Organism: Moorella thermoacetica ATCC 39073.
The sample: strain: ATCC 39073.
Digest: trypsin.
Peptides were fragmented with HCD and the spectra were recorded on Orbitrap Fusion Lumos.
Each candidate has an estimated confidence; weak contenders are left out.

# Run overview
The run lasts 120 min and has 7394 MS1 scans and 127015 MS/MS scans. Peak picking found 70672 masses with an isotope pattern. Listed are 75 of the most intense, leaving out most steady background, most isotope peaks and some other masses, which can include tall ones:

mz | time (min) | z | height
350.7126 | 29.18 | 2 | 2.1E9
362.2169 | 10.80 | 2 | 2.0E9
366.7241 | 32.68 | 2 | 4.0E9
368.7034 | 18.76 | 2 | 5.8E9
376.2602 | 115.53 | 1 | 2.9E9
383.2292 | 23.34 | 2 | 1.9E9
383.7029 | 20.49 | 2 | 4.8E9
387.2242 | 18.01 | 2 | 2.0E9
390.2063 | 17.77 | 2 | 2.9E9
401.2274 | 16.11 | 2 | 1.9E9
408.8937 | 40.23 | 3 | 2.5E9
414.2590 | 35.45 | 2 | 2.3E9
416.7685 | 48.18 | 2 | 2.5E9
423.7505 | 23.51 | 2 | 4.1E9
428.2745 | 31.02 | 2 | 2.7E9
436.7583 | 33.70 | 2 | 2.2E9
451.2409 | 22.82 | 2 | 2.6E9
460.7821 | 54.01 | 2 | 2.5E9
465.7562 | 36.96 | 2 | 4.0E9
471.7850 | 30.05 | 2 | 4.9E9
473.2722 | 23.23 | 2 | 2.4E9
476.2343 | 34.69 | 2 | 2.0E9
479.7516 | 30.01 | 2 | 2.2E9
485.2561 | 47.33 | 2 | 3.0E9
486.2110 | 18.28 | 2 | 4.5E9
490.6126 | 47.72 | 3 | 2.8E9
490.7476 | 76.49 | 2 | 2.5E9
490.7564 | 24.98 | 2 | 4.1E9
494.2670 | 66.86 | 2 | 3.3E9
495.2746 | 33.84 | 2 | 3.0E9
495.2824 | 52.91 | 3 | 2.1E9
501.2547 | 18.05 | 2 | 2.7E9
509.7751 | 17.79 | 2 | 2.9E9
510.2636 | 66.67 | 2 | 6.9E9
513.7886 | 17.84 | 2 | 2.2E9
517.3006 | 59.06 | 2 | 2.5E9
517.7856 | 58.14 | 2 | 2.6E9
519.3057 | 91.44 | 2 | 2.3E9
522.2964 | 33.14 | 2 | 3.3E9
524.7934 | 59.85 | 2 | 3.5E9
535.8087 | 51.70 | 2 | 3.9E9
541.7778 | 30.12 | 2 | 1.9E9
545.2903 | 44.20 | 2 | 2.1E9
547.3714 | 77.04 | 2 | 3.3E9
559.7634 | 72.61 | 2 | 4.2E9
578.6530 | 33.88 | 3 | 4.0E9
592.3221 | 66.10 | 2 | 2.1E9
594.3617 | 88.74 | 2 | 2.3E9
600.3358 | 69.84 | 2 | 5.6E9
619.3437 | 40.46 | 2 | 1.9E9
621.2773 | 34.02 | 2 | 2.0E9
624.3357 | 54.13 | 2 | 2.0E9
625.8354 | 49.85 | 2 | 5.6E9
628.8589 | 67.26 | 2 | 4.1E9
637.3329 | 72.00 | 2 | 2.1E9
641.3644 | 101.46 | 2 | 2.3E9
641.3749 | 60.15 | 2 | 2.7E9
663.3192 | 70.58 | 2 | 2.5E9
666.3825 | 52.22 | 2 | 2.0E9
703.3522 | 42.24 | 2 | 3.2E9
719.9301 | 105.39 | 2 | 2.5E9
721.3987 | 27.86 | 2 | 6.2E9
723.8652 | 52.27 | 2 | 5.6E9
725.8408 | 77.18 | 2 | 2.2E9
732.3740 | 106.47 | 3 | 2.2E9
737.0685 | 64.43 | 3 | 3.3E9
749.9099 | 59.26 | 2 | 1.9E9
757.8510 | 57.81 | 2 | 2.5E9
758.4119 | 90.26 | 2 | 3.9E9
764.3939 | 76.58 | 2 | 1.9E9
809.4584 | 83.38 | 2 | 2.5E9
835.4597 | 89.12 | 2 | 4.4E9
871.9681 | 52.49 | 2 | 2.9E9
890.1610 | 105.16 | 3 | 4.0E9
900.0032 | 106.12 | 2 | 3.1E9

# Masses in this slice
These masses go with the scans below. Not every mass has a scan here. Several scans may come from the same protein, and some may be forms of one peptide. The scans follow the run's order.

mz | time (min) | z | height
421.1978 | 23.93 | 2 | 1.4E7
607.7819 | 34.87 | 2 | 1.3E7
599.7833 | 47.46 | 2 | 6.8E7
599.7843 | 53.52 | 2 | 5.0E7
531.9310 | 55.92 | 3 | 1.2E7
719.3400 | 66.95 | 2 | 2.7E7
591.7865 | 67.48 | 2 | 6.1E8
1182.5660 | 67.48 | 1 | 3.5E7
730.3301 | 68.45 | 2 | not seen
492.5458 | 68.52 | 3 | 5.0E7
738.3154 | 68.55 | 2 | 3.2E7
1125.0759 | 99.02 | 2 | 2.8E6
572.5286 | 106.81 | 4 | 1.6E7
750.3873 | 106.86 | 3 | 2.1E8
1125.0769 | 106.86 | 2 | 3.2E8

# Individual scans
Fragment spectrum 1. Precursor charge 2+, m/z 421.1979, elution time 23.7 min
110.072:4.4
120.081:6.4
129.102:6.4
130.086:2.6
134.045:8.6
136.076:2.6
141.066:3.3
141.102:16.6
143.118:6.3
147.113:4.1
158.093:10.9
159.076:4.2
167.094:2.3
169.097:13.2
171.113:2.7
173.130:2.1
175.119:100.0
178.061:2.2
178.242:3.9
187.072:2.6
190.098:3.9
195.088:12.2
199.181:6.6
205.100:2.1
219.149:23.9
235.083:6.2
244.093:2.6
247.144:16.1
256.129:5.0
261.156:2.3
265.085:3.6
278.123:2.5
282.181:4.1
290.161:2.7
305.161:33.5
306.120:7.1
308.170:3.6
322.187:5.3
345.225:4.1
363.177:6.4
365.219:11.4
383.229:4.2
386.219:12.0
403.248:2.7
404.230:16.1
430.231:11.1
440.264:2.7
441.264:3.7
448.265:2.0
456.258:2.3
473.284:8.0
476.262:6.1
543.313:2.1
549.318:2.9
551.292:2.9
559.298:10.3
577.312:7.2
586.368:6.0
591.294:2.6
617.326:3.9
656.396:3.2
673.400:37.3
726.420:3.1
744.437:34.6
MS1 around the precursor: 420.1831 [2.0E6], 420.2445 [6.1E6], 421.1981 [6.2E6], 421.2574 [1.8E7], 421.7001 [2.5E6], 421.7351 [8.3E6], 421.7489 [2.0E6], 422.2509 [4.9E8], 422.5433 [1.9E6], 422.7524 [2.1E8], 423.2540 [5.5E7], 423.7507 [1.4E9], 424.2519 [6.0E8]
Fragment ions: 134.05 = y1; 265.09 = y2; 195.09 = b2; 363.18 = b4; 476.26 = b5; 577.31 = b6; 559.30 = b6-H2O; 167.09 = a2; 448.27 = a5; 549.32 = a6; 110.07 = immonium H
Peptide candidates: {"GHPALTMD": "75%"}
Source protein: Carbon monoxide dehydrogenase/acetyl-CoA synthase subunit alpha (P27988), if the peptide is right

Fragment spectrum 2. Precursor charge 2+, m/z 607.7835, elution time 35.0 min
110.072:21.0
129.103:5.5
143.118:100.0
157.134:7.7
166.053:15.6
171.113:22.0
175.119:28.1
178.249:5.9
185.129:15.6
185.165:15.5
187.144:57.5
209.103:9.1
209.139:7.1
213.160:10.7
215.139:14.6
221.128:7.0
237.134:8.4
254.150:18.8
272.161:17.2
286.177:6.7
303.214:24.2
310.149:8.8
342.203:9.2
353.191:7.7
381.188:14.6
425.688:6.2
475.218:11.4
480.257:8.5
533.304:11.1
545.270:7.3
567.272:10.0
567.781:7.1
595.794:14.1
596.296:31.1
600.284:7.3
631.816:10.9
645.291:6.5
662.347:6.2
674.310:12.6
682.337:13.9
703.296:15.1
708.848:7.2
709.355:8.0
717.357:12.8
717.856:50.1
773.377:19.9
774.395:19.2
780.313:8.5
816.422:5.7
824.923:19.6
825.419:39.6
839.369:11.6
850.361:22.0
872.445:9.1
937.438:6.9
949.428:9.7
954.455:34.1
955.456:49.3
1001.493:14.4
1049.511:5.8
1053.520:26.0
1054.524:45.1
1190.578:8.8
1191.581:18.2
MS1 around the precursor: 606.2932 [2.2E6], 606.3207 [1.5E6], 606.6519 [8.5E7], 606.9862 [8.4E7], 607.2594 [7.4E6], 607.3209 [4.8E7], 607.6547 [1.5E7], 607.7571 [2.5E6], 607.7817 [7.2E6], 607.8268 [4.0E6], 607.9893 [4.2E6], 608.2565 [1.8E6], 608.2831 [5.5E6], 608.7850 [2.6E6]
Fragment ions: 166.05 = y1; 839.37 = b8; 1049.51 = b10; 215.14 = y2-CH4SO; 110.07 = immonium H
Peptide candidates: {"GHPALTM[Oxidation]DPIM[Oxidation]": "60%"}
Source protein: Carbon monoxide dehydrogenase/acetyl-CoA synthase subunit alpha (P27988), if the peptide is right
Probable second peptide in the scan: GITIATAHVEYETEKR, 3+, precursor 606.65. Ions: 171.11 = b2; 175.12 = y1; 272.16 = b3; 303.21 = y2; 533.30 = y4; 662.35 = y5; 954.46 = y7; 1053.52 = y8; 1190.58 = y9

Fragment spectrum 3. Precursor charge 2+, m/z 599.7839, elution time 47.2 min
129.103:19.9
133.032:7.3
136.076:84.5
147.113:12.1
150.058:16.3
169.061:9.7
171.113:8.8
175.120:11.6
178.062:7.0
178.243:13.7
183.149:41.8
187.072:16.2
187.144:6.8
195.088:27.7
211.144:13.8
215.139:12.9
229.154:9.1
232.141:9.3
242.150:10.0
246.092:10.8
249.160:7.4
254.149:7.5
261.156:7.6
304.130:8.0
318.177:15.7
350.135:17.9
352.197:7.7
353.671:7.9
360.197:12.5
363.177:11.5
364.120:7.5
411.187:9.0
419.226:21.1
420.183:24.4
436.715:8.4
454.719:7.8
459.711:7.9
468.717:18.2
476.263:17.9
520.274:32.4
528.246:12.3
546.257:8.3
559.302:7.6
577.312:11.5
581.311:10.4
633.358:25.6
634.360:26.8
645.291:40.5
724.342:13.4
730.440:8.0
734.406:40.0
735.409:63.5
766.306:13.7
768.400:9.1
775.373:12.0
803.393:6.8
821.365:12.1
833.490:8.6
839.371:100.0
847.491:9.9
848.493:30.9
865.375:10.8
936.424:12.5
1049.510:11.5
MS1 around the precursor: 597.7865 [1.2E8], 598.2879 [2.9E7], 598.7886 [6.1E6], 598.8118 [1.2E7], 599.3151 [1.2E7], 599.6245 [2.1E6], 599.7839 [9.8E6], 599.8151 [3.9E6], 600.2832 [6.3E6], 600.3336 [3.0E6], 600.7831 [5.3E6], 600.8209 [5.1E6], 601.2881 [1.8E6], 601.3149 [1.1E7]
Fragment ions: 150.06 = y1; 360.20 = y3; 195.09 = b2; 363.18 = b4; 476.26 = b5; 577.31 = b6; 724.34 = b7; 839.37 = b8; 936.42 = b9; 468.72 = b9++; 1049.51 = b10; 559.30 = b6-H2O; 353.67 = b7-H2O++; 775.37 = b8-CH4SO; 821.37 = b8-H2O; 411.19 = b8-H2O++; 459.71 = b9-H2O++; 364.12 = internal-TM[Oxidation]D; 645.29 = internal-PALTM[Oxidation]D
Peptide candidates: {"GHPALTM[Oxidation]DPIM": "99%"}
Source protein: Carbon monoxide dehydrogenase/acetyl-CoA synthase subunit alpha (P27988)
Probable second peptide in the scan: EGYLTLTTGNK, 2+, precursor 598.81. Ions: 147.11 = y1; 187.07 = b2; 261.16 = y2; 318.18 = y3; 350.14 = b3; 419.23 = y4; 520.27 = y5; 633.36 = y6; 734.41 = y7; 847.49 = y8

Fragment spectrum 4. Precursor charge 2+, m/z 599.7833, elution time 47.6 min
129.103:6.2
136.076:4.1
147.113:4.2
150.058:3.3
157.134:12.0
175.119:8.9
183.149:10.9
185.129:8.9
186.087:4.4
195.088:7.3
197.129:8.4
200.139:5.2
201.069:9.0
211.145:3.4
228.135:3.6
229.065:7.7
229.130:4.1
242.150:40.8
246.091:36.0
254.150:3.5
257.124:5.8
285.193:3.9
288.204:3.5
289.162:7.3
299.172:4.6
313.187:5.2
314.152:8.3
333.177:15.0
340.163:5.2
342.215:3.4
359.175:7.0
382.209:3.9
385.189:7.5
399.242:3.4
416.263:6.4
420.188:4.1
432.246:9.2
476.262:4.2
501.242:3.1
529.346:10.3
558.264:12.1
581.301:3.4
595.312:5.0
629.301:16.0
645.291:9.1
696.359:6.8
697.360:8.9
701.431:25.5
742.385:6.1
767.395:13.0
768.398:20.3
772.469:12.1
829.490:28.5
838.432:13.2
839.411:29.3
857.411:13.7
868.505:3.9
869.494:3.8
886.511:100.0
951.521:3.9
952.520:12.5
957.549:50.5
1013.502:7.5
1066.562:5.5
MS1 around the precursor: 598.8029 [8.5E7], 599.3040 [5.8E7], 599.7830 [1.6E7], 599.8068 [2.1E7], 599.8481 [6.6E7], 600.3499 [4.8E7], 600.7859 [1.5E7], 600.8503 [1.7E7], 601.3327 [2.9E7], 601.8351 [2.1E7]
The same precursor as scan 3 and at about the same time. Recurring here: that scan's b2, b5 and y1.
Fragment ions: 150.06 = y1; 195.09 = b2; 476.26 = b5; 289.16 = b6++; 420.19 = b8++; 558.26 = y5-CH4SO
Peptide candidates: {"GHPALTM[Oxidation]DPIM": "90%"}
Source protein: Carbon monoxide dehydrogenase/acetyl-CoA synthase subunit alpha (P27988)
Probable second peptide in the scan: GALAGGATAIQLR, 2+, precursor 599.85. Ions: 175.12 = y1; 242.15 = b3; 288.20 = y2; 313.19 = b4; 416.26 = y3; 529.35 = y4; 701.43 = y6; 772.47 = y7; 829.49 = y8; 886.51 = y9; 957.55 = y10

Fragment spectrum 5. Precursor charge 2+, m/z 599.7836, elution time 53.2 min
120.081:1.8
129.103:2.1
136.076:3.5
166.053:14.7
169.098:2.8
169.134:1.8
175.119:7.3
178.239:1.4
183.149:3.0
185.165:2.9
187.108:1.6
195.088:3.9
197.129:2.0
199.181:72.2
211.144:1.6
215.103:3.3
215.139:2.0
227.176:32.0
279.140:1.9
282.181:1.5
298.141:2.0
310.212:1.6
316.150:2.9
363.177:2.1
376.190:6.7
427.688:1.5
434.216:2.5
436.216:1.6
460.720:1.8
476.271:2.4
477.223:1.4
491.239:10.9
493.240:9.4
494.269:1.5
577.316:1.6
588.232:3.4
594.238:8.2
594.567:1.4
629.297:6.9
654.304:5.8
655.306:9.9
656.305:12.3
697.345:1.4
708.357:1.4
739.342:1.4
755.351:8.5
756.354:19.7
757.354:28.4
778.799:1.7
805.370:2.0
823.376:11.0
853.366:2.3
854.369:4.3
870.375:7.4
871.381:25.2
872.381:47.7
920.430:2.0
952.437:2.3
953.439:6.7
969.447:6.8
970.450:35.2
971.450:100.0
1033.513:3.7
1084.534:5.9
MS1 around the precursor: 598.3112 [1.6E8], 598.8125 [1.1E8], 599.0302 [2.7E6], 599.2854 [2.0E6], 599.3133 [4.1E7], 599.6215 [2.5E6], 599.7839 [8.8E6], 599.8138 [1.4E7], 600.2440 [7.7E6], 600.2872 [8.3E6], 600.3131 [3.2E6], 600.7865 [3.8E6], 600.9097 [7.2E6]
The same precursor as scan 3, but 6 min later. A modification may sit on another residue here, which would move the fragments between the two sites. Shared peaks include scan 3's b2, b4 and b6.
Fragment ions: 166.05 = y1; 279.14 = y2; 376.19 = y3; 195.09 = b2; 363.18 = b4; 577.32 = b6; 708.36 = b7; 823.38 = b8; 920.43 = b9; 460.72 = b9++; 1033.51 = b10; 215.14 = y2-CH4SO; 805.37 = b8-H2O
Peptide candidates: {"GHPALTMDPIM[Oxidation]": "90%"}
Source protein: Carbon monoxide dehydrogenase/acetyl-CoA synthase subunit alpha (P27988)
Probable second peptide in the scan: LIVDTYGGMAR, 2+, precursor 598.31. Ions: 175.12 = y1; 227.18 = b2; 434.22 = y4; 491.24 = y5; 654.30 = y6; 755.35 = y7; 870.38 = y8; 969.45 = y9

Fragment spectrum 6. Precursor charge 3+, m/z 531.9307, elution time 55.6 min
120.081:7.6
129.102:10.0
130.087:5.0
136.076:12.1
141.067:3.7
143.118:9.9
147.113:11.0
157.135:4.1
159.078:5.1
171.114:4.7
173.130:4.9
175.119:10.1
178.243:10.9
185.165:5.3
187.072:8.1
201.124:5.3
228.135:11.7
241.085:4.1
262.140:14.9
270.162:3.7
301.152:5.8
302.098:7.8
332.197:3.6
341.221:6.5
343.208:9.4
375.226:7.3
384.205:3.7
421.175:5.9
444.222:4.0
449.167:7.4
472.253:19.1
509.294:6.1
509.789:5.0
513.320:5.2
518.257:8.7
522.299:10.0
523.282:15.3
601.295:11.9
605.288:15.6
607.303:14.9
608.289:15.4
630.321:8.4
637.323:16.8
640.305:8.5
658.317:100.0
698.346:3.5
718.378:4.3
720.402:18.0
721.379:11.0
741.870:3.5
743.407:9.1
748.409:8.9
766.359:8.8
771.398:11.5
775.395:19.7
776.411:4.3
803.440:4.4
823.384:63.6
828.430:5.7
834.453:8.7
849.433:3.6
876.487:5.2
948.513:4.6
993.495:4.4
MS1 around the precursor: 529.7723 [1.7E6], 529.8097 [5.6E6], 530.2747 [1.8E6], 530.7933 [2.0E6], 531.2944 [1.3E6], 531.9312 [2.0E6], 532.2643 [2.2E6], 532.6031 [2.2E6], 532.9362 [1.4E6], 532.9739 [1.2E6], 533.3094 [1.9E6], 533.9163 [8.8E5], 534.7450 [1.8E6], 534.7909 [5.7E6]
Fragment ions: 147.11 = y1; 262.14 = y2; 375.23 = y3; 522.30 = y4; 637.32 = y5; 766.36 = y6; 823.38 = y7; 993.50 = y9; 343.21 = b3; 472.25 = b4; 601.30 = b5; 301.15 = b5++; 658.32 = b6; 771.40 = b7; 828.43 = b8; 129.10 = y1-H2O; 130.09 = y1-NH3; 640.31 = b6-H2O; 630.32 = a6; 743.41 = a7; 143.12 = internal-GL-CO; 159.08 = internal-EG-CO; 171.11 = internal-GL; 187.07 = internal-EG; 228.14 = internal-GLG; 302.10 = internal-GED; 449.17 = internal-GEDF; 120.08 = immonium F
Peptide candidates: {"RSVEEGLGEDFIDK": "99%"}
Source protein: Carbon monoxide dehydrogenase/acetyl-CoA synthase subunit alpha (P27988)
Probable second peptide in the scan: AHEVLGLVGLSGEGQK, 3+, precursor 531.96. Ions: 518.26 = y5; 605.29 = y6; 718.38 = y7; 720.40 = b7; 775.40 = y8

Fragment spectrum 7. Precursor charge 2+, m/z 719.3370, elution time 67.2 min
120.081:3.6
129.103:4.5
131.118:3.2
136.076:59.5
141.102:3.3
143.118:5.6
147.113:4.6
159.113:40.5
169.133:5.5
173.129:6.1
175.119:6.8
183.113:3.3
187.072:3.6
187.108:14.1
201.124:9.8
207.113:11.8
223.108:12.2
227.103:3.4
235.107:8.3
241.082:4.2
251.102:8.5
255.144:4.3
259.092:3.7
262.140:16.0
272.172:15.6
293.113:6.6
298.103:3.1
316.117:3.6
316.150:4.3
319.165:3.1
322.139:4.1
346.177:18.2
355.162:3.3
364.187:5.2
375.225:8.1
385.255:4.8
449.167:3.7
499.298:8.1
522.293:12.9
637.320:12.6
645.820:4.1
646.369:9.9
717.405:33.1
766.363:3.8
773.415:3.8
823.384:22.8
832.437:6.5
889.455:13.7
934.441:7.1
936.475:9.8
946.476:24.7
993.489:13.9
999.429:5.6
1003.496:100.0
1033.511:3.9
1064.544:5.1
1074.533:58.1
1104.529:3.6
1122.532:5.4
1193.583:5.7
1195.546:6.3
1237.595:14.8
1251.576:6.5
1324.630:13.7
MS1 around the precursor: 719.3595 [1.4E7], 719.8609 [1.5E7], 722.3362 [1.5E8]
Relative to scan 6, this peptide measures about 156.11 Da lighter. Recurring here: that scan's y1, y2, y3, y4, y5, y6, y7 and y9. Shifted by that mass: that scan's b4 to 316.15 (b3 here).
Fragment ions: 147.11 = y1; 262.14 = y2; 375.23 = y3; 522.29 = y4; 637.32 = y5; 766.36 = y6; 823.38 = y7; 936.48 = y8; 993.49 = y9; 1122.53 = y10; 1251.58 = y11; 187.11 = b2; 316.15 = b3; 129.10 = y1-H2O; 1104.53 = y10-H2O; 159.11 = a2; 298.10 = internal-EEG-H2O; 316.12 = internal-EEG; 449.17 = internal-GEDF; 120.08 = immonium F
Peptide candidates: {"SVEEGLGEDFIDK": "90%"}
Source protein: Carbon monoxide dehydrogenase/acetyl-CoA synthase subunit alpha (P27988)
Probable second peptide in the scan: ISYAGGGDAFNLPR, 2+, precursor 719.36. Ions: 175.12 = y1; 201.12 = b2; 272.17 = y2; 364.19 = b3; 385.26 = y3; 499.30 = y4; 646.37 = y5; 717.41 = y6; 832.44 = y7; 889.46 = y8; 946.48 = y9; 1003.50 = y10; 1074.53 = y11; 1237.60 = y12; 1324.63 = y13

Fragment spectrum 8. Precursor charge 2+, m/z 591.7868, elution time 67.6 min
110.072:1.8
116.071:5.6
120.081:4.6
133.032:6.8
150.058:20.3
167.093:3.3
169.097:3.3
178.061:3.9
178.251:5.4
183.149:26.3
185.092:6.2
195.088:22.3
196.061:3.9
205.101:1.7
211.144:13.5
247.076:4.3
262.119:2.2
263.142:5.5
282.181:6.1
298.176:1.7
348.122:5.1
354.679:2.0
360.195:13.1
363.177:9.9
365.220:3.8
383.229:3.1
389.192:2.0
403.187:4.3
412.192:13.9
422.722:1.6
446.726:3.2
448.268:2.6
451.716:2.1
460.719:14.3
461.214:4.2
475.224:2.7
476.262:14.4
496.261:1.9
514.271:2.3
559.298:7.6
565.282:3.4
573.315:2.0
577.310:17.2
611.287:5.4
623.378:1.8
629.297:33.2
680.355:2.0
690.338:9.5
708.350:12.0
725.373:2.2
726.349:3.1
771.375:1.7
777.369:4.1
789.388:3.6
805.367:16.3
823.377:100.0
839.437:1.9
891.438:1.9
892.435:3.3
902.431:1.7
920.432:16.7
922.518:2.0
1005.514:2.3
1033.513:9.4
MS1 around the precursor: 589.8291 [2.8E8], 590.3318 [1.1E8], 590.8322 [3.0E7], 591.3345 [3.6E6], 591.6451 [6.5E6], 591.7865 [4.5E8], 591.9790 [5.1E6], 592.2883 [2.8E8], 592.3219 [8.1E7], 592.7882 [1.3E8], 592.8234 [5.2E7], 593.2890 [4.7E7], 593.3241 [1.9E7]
Compared with scan 4, this peptide measures about 15.99 Da lighter. Shared peaks include scan 4's b2, b5 and y1. Shifted by that mass, divided by the ion's charge: that scan's b8++ to 412.19.
Fragment ions: 150.06 = y1; 263.14 = y2; 360.20 = y3; 475.22 = y4; 891.44 = y8; 195.09 = b2; 363.18 = b4; 476.26 = b5; 577.31 = b6; 708.35 = b7; 354.68 = b7++; 823.38 = b8; 412.19 = b8++; 920.43 = b9; 460.72 = b9++; 1033.51 = b10; 559.30 = b6-H2O; 690.34 = b7-H2O; 805.37 = b8-H2O; 403.19 = b8-H2O++; 451.72 = b9-H2O++; 167.09 = a2; 448.27 = a5; 680.36 = a7; 892.44 = a9; 1005.51 = a10; 169.10 = internal-PA; 183.15 = internal-PI-CO; 211.14 = internal-PI; 247.08 = internal-MD; 282.18 = internal-PAL; 348.12 = internal-TMD; 383.23 = internal-PALT; 514.27 = internal-PALTM; 629.30 = internal-PALTMD; 110.07 = immonium H
Peptide candidates: {"GHPALTMDPIM": "99%"}
Source protein: Carbon monoxide dehydrogenase/acetyl-CoA synthase subunit alpha (P27988)

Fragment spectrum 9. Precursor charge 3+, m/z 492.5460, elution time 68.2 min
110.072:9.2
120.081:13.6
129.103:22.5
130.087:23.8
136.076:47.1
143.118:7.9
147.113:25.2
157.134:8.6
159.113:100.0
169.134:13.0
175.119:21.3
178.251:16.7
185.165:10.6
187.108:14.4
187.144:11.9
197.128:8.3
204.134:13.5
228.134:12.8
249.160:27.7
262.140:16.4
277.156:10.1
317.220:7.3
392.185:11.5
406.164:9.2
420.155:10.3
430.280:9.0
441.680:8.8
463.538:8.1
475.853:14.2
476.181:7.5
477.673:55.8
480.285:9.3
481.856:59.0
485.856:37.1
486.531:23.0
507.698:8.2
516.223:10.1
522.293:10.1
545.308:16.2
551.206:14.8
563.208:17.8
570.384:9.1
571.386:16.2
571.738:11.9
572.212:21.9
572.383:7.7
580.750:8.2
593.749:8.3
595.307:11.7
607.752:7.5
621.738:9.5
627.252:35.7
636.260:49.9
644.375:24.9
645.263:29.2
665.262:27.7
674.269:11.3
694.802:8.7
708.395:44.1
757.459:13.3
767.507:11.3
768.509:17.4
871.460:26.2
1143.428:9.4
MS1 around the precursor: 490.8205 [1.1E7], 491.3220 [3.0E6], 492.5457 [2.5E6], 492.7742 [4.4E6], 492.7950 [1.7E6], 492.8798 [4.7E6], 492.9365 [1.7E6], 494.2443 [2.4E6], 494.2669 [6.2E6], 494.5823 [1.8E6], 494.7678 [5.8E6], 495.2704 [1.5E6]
Relative to scan 7, the neutral mass is about 37.96 Da heavier. The peaks in common include scan 7's b2, y1, y2 and y4.
Fragment ions: 147.11 = y1; 262.14 = y2; 522.29 = y4; 516.22 = y9++; 580.75 = y10++; 645.26 = y11++; 694.80 = y12++; 463.54 = y12+++; 187.11 = b2; 129.10 = y1-H2O; 130.09 = y1-NH3; 571.74 = y10-H2O++; 636.26 = y11-H2O++; 159.11 = a2; 228.13 = internal-GLG; 120.08 = immonium F
Peptide candidates: {"SVEEGLGEDFIDK and a calcium ion in place of two protons (+37.947 Da), position not fixed by the fragments": "90%"}
Source protein: Carbon monoxide dehydrogenase/acetyl-CoA synthase subunit alpha (P27988)

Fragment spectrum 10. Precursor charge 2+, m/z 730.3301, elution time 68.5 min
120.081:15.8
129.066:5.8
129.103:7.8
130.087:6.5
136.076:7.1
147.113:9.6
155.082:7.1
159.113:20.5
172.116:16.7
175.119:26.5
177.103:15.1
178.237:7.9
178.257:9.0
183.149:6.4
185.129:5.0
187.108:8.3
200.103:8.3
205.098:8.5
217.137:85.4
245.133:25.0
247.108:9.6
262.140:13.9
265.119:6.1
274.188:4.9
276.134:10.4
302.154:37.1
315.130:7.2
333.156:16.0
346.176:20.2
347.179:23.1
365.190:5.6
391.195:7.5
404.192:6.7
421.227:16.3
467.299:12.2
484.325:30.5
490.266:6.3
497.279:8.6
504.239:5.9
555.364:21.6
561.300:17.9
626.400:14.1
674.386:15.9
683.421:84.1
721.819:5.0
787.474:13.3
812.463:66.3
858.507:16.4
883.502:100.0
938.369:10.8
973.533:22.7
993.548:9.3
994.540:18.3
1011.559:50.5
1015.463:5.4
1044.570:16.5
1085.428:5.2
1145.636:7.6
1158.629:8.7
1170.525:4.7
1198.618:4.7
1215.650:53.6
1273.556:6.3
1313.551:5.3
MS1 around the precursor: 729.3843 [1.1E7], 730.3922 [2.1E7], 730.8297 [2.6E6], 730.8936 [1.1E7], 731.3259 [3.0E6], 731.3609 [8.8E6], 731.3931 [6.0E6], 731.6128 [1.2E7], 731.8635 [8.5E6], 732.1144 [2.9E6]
Fragment ions: 147.11 = y1; 262.14 = y2; 1015.46 = y9; 1273.56 = y11; 187.11 = b2; 938.37 = b9; 1085.43 = b10; 1313.55 = b12; 129.10 = y1-H2O; 130.09 = y1-NH3; 159.11 = a2; 721.82 = precursor-NH3++; 120.08 = immonium F
Peptide candidates: {"SVEEGLGEDFIDK with a sodium ion in place of a proton (+21.982 Da); the site is not settled": "40%"}
Source protein: Carbon monoxide dehydrogenase/acetyl-CoA synthase subunit alpha (P27988), if the peptide is right

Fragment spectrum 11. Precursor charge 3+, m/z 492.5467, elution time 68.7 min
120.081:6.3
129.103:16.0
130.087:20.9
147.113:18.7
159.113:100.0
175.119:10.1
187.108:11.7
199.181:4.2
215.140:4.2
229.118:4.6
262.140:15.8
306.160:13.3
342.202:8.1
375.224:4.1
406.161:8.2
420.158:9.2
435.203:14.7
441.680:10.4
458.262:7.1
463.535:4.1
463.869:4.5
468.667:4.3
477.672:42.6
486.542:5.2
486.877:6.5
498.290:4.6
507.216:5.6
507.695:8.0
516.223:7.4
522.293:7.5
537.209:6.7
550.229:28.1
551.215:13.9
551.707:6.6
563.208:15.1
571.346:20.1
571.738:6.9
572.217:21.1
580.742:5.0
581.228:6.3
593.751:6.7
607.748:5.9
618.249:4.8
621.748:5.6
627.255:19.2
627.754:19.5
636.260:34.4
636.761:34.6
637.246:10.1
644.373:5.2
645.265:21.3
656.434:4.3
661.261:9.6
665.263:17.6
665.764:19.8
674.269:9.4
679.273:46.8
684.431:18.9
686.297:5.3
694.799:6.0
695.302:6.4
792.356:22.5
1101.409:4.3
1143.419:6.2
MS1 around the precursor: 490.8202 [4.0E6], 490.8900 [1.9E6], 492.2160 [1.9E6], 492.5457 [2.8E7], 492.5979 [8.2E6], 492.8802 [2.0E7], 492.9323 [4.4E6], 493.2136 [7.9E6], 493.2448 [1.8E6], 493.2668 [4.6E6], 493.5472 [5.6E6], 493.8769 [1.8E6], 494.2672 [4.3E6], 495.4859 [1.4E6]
Same precursor as scan 9 and at about the same time. Recurring here: scan 9's y1, y2, y4, y9++, y10++, y11++, y12++ and y12+++.
Fragment ions: 147.11 = y1; 262.14 = y2; 375.22 = y3; 522.29 = y4; 516.22 = y9++; 580.74 = y10++; 645.27 = y11++; 694.80 = y12++; 463.54 = y12+++; 187.11 = b2; 1101.41 = b10; 129.10 = y1-H2O; 130.09 = y1-NH3; 507.22 = y9-H2O++; 571.74 = y10-H2O++; 636.26 = y11-H2O++; 159.11 = a2; 486.54 = precursor-H2O+++; 120.08 = immonium F; 463.87 = y12+++ isotope; 486.88 = precursor-H2O+++ isotope; 636.76 = y11-H2O++ isotope; 695.30 = y12++ isotope
Peptide candidates: {"SVEEGLGEDFIDK, carrying a calcium ion in place of two protons (+37.947 Da) at an undetermined site": "90%"}
Source protein: Carbon monoxide dehydrogenase/acetyl-CoA synthase subunit alpha (P27988)

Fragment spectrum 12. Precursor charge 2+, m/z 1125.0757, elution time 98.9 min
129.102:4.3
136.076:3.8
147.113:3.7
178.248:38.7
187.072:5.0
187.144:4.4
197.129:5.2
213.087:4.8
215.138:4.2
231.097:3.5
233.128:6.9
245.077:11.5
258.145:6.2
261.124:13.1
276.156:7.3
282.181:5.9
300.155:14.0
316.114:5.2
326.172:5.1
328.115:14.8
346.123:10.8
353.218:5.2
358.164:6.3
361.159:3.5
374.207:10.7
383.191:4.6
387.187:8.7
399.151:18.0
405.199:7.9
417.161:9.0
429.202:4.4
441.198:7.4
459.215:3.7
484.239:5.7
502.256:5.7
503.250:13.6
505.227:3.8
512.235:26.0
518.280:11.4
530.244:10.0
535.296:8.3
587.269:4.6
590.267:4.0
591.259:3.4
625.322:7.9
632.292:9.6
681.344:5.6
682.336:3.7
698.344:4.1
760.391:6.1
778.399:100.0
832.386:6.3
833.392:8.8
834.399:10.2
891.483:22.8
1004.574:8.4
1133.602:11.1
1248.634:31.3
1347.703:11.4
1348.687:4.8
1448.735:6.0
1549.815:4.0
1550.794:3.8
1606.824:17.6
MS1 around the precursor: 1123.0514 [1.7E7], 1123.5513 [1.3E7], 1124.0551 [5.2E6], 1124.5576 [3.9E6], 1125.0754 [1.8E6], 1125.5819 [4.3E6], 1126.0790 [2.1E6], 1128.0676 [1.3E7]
Fragment ions: 147.11 = y1; 276.16 = y2; 405.20 = y3; 518.28 = y4; 681.34 = y5; 778.40 = y6; 891.48 = y7; 1004.57 = y8; 1133.60 = y9; 1248.63 = y10; 1347.70 = y11; 1448.74 = y12; 1549.82 = y13; 1606.82 = y14; 300.16 = b3; 429.20 = b4; 530.24 = b5; 129.10 = y1-H2O; 258.15 = y2-H2O; 387.19 = y3-H2O; 760.39 = y6-H2O; 512.24 = b5-H2O; 625.32 = b6-H2O; 682.34 = b7-H2O; 1550.79 = b15-H2O; 187.07 = internal-AD; 187.14 = internal-TI-CO; 197.13 = internal-TI-H2O; 213.09 = internal-ET-H2O; 215.14 = internal-TI; 231.10 = internal-ET; 233.13 = internal-PY-CO; 245.08 = internal-DE; 261.12 = internal-PY; 316.11 = internal-ADE; 328.12 = internal-DET-H2O; 346.12 = internal-DET; 374.21 = internal-LPY; 417.16 = internal-ADET; 503.25 = internal-PYLE; 632.29 = internal-PYLEE; 136.08 = immonium Y
Peptide candidates: {"IADETIGTTVDEILPYLEEK": "99%"}
Source protein: Carbon monoxide dehydrogenase/acetyl-CoA synthase subunit alpha (P27988)

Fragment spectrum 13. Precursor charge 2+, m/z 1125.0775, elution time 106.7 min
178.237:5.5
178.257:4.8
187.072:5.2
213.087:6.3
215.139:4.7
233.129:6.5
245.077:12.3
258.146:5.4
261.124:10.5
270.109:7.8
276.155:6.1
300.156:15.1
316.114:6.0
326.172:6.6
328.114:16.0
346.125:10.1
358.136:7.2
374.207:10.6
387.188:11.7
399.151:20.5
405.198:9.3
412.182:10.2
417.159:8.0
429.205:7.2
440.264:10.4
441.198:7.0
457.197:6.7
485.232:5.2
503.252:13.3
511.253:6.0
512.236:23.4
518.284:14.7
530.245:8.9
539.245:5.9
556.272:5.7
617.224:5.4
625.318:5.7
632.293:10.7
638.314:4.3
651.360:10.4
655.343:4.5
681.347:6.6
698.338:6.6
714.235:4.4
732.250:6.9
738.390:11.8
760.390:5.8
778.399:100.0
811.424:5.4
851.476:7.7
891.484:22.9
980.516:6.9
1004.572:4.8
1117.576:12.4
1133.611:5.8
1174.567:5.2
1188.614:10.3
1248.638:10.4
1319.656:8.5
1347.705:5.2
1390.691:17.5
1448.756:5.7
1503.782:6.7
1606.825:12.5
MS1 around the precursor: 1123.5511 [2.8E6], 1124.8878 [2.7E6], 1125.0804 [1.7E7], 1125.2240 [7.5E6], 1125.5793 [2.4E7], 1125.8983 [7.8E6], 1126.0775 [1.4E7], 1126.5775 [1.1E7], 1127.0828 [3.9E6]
Same precursor as scan 12, but 8 min later. Recurring here: that scan's y6, y7, y8, y9, y10, y11, y12 and y14.
Fragment ions: 276.16 = y2; 405.20 = y3; 518.28 = y4; 681.35 = y5; 778.40 = y6; 891.48 = y7; 1004.57 = y8; 1133.61 = y9; 1248.64 = y10; 1347.71 = y11; 1448.76 = y12; 1606.83 = y14; 300.16 = b3; 530.25 = b5; 258.15 = y2-H2O; 387.19 = y3-H2O; 760.39 = y6-H2O; 512.24 = b5-H2O; 625.32 = b6-H2O; 187.07 = internal-AD; 215.14 = internal-TI; 233.13 = internal-PY-CO; 245.08 = internal-DE; 261.12 = internal-PY; 316.11 = internal-ADE; 328.11 = internal-DET-H2O; 346.13 = internal-DET; 374.21 = internal-LPY; 503.25 = internal-PYLE; 632.29 = internal-PYLEE
Peptide candidates: {"IADETIGTTVDEILPYLEEK": "99%"}
Source protein: Carbon monoxide dehydrogenase/acetyl-CoA synthase subunit alpha (P27988)
Probable second peptide in the scan: AGNDVVVIVSAPGDMTDDLIAMAHEISPNPPAR, 3+, precursor 1124.89. Ions: 358.14 = b4; 440.26 = y4; 556.27 = b6; 651.36 = y6; 655.34 = b7; 738.39 = y7; 851.48 = y8; 980.52 = y9; 1117.58 = y10; 1188.61 = y11; 1319.66 = y12; 1390.69 = y13; 1503.78 = y14

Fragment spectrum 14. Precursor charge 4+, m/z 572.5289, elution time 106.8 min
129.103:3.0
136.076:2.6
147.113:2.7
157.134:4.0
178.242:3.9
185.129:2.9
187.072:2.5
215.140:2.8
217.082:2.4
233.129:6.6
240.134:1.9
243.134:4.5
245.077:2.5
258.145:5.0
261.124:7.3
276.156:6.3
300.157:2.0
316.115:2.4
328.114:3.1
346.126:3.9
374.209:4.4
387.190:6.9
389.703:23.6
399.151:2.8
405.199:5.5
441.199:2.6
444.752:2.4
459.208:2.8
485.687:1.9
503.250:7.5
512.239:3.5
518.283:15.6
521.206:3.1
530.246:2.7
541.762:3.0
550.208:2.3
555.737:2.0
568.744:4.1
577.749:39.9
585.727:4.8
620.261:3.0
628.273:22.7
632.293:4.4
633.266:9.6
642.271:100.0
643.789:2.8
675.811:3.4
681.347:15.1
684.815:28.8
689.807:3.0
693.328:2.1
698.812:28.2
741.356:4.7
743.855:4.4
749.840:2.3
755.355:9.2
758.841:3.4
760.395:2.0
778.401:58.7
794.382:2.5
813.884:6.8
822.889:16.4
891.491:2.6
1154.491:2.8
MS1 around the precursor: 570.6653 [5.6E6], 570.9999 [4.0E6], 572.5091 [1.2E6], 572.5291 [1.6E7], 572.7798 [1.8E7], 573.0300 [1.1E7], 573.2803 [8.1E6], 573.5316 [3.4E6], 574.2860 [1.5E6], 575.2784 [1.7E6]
Relative to scan 13, this peptide measures about 37.95 Da heavier. Shared peaks include that scan's b3, b5, y2, y3, y4, y5, y6 and y7.
Fragment ions: 147.11 = y1; 276.16 = y2; 405.20 = y3; 518.28 = y4; 681.35 = y5; 778.40 = y6; 389.70 = y6++; 891.49 = y7; 693.33 = y11++; 743.86 = y12++; 794.38 = y13++; 822.89 = y14++; 185.13 = b2; 300.16 = b3; 530.25 = b5; 1154.49 = b11; 129.10 = y1-H2O; 258.15 = y2-H2O; 387.19 = y3-H2O; 760.40 = y6-H2O; 684.82 = y11-NH3++; 813.88 = y14-H2O++; 512.24 = b5-H2O; 157.13 = a2; 187.07 = internal-AD; 215.14 = internal-TI; 217.08 = internal-DE-CO; 233.13 = internal-PY-CO; 243.13 = internal-EI; 245.08 = internal-DE; 261.12 = internal-PY; 316.12 = internal-ADE; 328.11 = internal-DET-H2O; 346.13 = internal-DET; 374.21 = internal-LPY; 459.21 = internal-DETI; 503.25 = internal-PYLE; 632.29 = internal-PYLEE; 136.08 = immonium Y
Peptide candidates: {"IADETIGTTVDEILPYLEEK, carrying a calcium ion in place of two protons (+37.947 Da) at an undetermined site": "90%"}
Source protein: Carbon monoxide dehydrogenase/acetyl-CoA synthase subunit alpha (P27988)

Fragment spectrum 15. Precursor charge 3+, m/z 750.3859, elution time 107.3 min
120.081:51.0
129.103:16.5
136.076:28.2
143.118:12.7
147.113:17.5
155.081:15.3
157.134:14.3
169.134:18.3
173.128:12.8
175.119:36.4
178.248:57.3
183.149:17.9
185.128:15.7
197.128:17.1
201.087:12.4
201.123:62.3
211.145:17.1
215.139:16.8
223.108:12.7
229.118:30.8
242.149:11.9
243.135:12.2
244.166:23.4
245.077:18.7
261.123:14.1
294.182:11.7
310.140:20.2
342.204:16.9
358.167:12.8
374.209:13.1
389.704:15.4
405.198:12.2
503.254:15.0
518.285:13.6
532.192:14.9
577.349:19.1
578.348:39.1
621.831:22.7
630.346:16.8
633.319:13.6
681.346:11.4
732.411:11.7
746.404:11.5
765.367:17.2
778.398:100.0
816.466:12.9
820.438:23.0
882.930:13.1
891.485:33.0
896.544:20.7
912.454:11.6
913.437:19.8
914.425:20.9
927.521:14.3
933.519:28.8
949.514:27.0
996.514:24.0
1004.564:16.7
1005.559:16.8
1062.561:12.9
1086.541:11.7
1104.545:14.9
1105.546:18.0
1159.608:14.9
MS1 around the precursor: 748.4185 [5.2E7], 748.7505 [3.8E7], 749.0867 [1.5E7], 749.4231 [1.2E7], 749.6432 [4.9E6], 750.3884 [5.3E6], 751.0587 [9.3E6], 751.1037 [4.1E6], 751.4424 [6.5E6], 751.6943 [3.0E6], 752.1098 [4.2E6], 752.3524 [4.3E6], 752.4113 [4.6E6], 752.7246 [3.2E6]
Same neutral mass as scan 12, in a different charge state, but 8 min later. Recurring here: scan 12's y1, y3, y4, y5, y6, y7 and y8.
Fragment ions: 147.11 = y1; 405.20 = y3; 518.29 = y4; 681.35 = y5; 778.40 = y6; 389.70 = y6++; 891.49 = y7; 1004.56 = y8; 185.13 = b2; 129.10 = y1-H2O; 157.13 = a2; 374.21 = internal-LPY; 503.25 = internal-PYLE; 136.08 = immonium Y; 1005.56 = y8 isotope
Peptide candidates: {"IADETIGTTVDEILPYLEEK": "90%"}
Source protein: Carbon monoxide dehydrogenase/acetyl-CoA synthase subunit alpha (P27988)

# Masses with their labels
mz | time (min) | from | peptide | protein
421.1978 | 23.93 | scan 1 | GHPALTMD (uncertain) | Carbon monoxide dehydrogenase/acetyl-CoA synthase subunit alpha (P27988), if the peptide is right
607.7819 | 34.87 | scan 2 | GHPALTM[Oxidation]DPIM[Oxidation] (uncertain) | Carbon monoxide dehydrogenase/acetyl-CoA synthase subunit alpha (P27988), if the peptide is right
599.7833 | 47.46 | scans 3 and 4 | GHPALTM[Oxidation]DPIM | Carbon monoxide dehydrogenase/acetyl-CoA synthase subunit alpha (P27988)
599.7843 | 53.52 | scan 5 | GHPALTMDPIM[Oxidation] | Carbon monoxide dehydrogenase/acetyl-CoA synthase subunit alpha (P27988)
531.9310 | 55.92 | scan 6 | RSVEEGLGEDFIDK | Carbon monoxide dehydrogenase/acetyl-CoA synthase subunit alpha (P27988)
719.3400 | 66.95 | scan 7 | SVEEGLGEDFIDK | Carbon monoxide dehydrogenase/acetyl-CoA synthase subunit alpha (P27988)
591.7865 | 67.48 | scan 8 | GHPALTMDPIM | Carbon monoxide dehydrogenase/acetyl-CoA synthase subunit alpha (P27988)
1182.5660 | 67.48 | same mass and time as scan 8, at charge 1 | GHPALTMDPIM | Carbon monoxide dehydrogenase/acetyl-CoA synthase subunit alpha (P27988)
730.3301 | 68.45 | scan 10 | SVEEGLGEDFIDK and a sodium ion in place of a proton (+21.982 Da), position not fixed by the fragments (only a guess) | Carbon monoxide dehydrogenase/acetyl-CoA synthase subunit alpha (P27988), if the peptide is right
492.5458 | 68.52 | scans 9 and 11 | SVEEGLGEDFIDK, carrying a calcium ion in place of two protons (+37.947 Da) at an undetermined site | Carbon monoxide dehydrogenase/acetyl-CoA synthase subunit alpha (P27988)
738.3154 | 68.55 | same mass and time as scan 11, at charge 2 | SVEEGLGEDFIDK with a calcium ion in place of two protons (+37.947 Da) (unlocalised) | Carbon monoxide dehydrogenase/acetyl-CoA synthase subunit alpha (P27988)
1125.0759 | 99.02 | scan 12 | IADETIGTTVDEILPYLEEK | Carbon monoxide dehydrogenase/acetyl-CoA synthase subunit alpha (P27988)
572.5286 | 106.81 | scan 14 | IADETIGTTVDEILPYLEEK and a calcium ion in place of two protons (+37.947 Da), position not fixed by the fragments | Carbon monoxide dehydrogenase/acetyl-CoA synthase subunit alpha (P27988)
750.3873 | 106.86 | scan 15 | IADETIGTTVDEILPYLEEK | Carbon monoxide dehydrogenase/acetyl-CoA synthase subunit alpha (P27988)
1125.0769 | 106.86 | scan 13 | IADETIGTTVDEILPYLEEK | Carbon monoxide dehydrogenase/acetyl-CoA synthase subunit alpha (P27988)

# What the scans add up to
- Scans 3, 4, 5, 6, 7, 8, 9, 11, 12, 13, 14 and 15: 4 peptides of Carbon monoxide dehydrogenase/acetyl-CoA synthase subunit alpha (P27988). These scans cover residues 685-729 of its 729 residues. Scans 1, 2 and 10 may belong here too.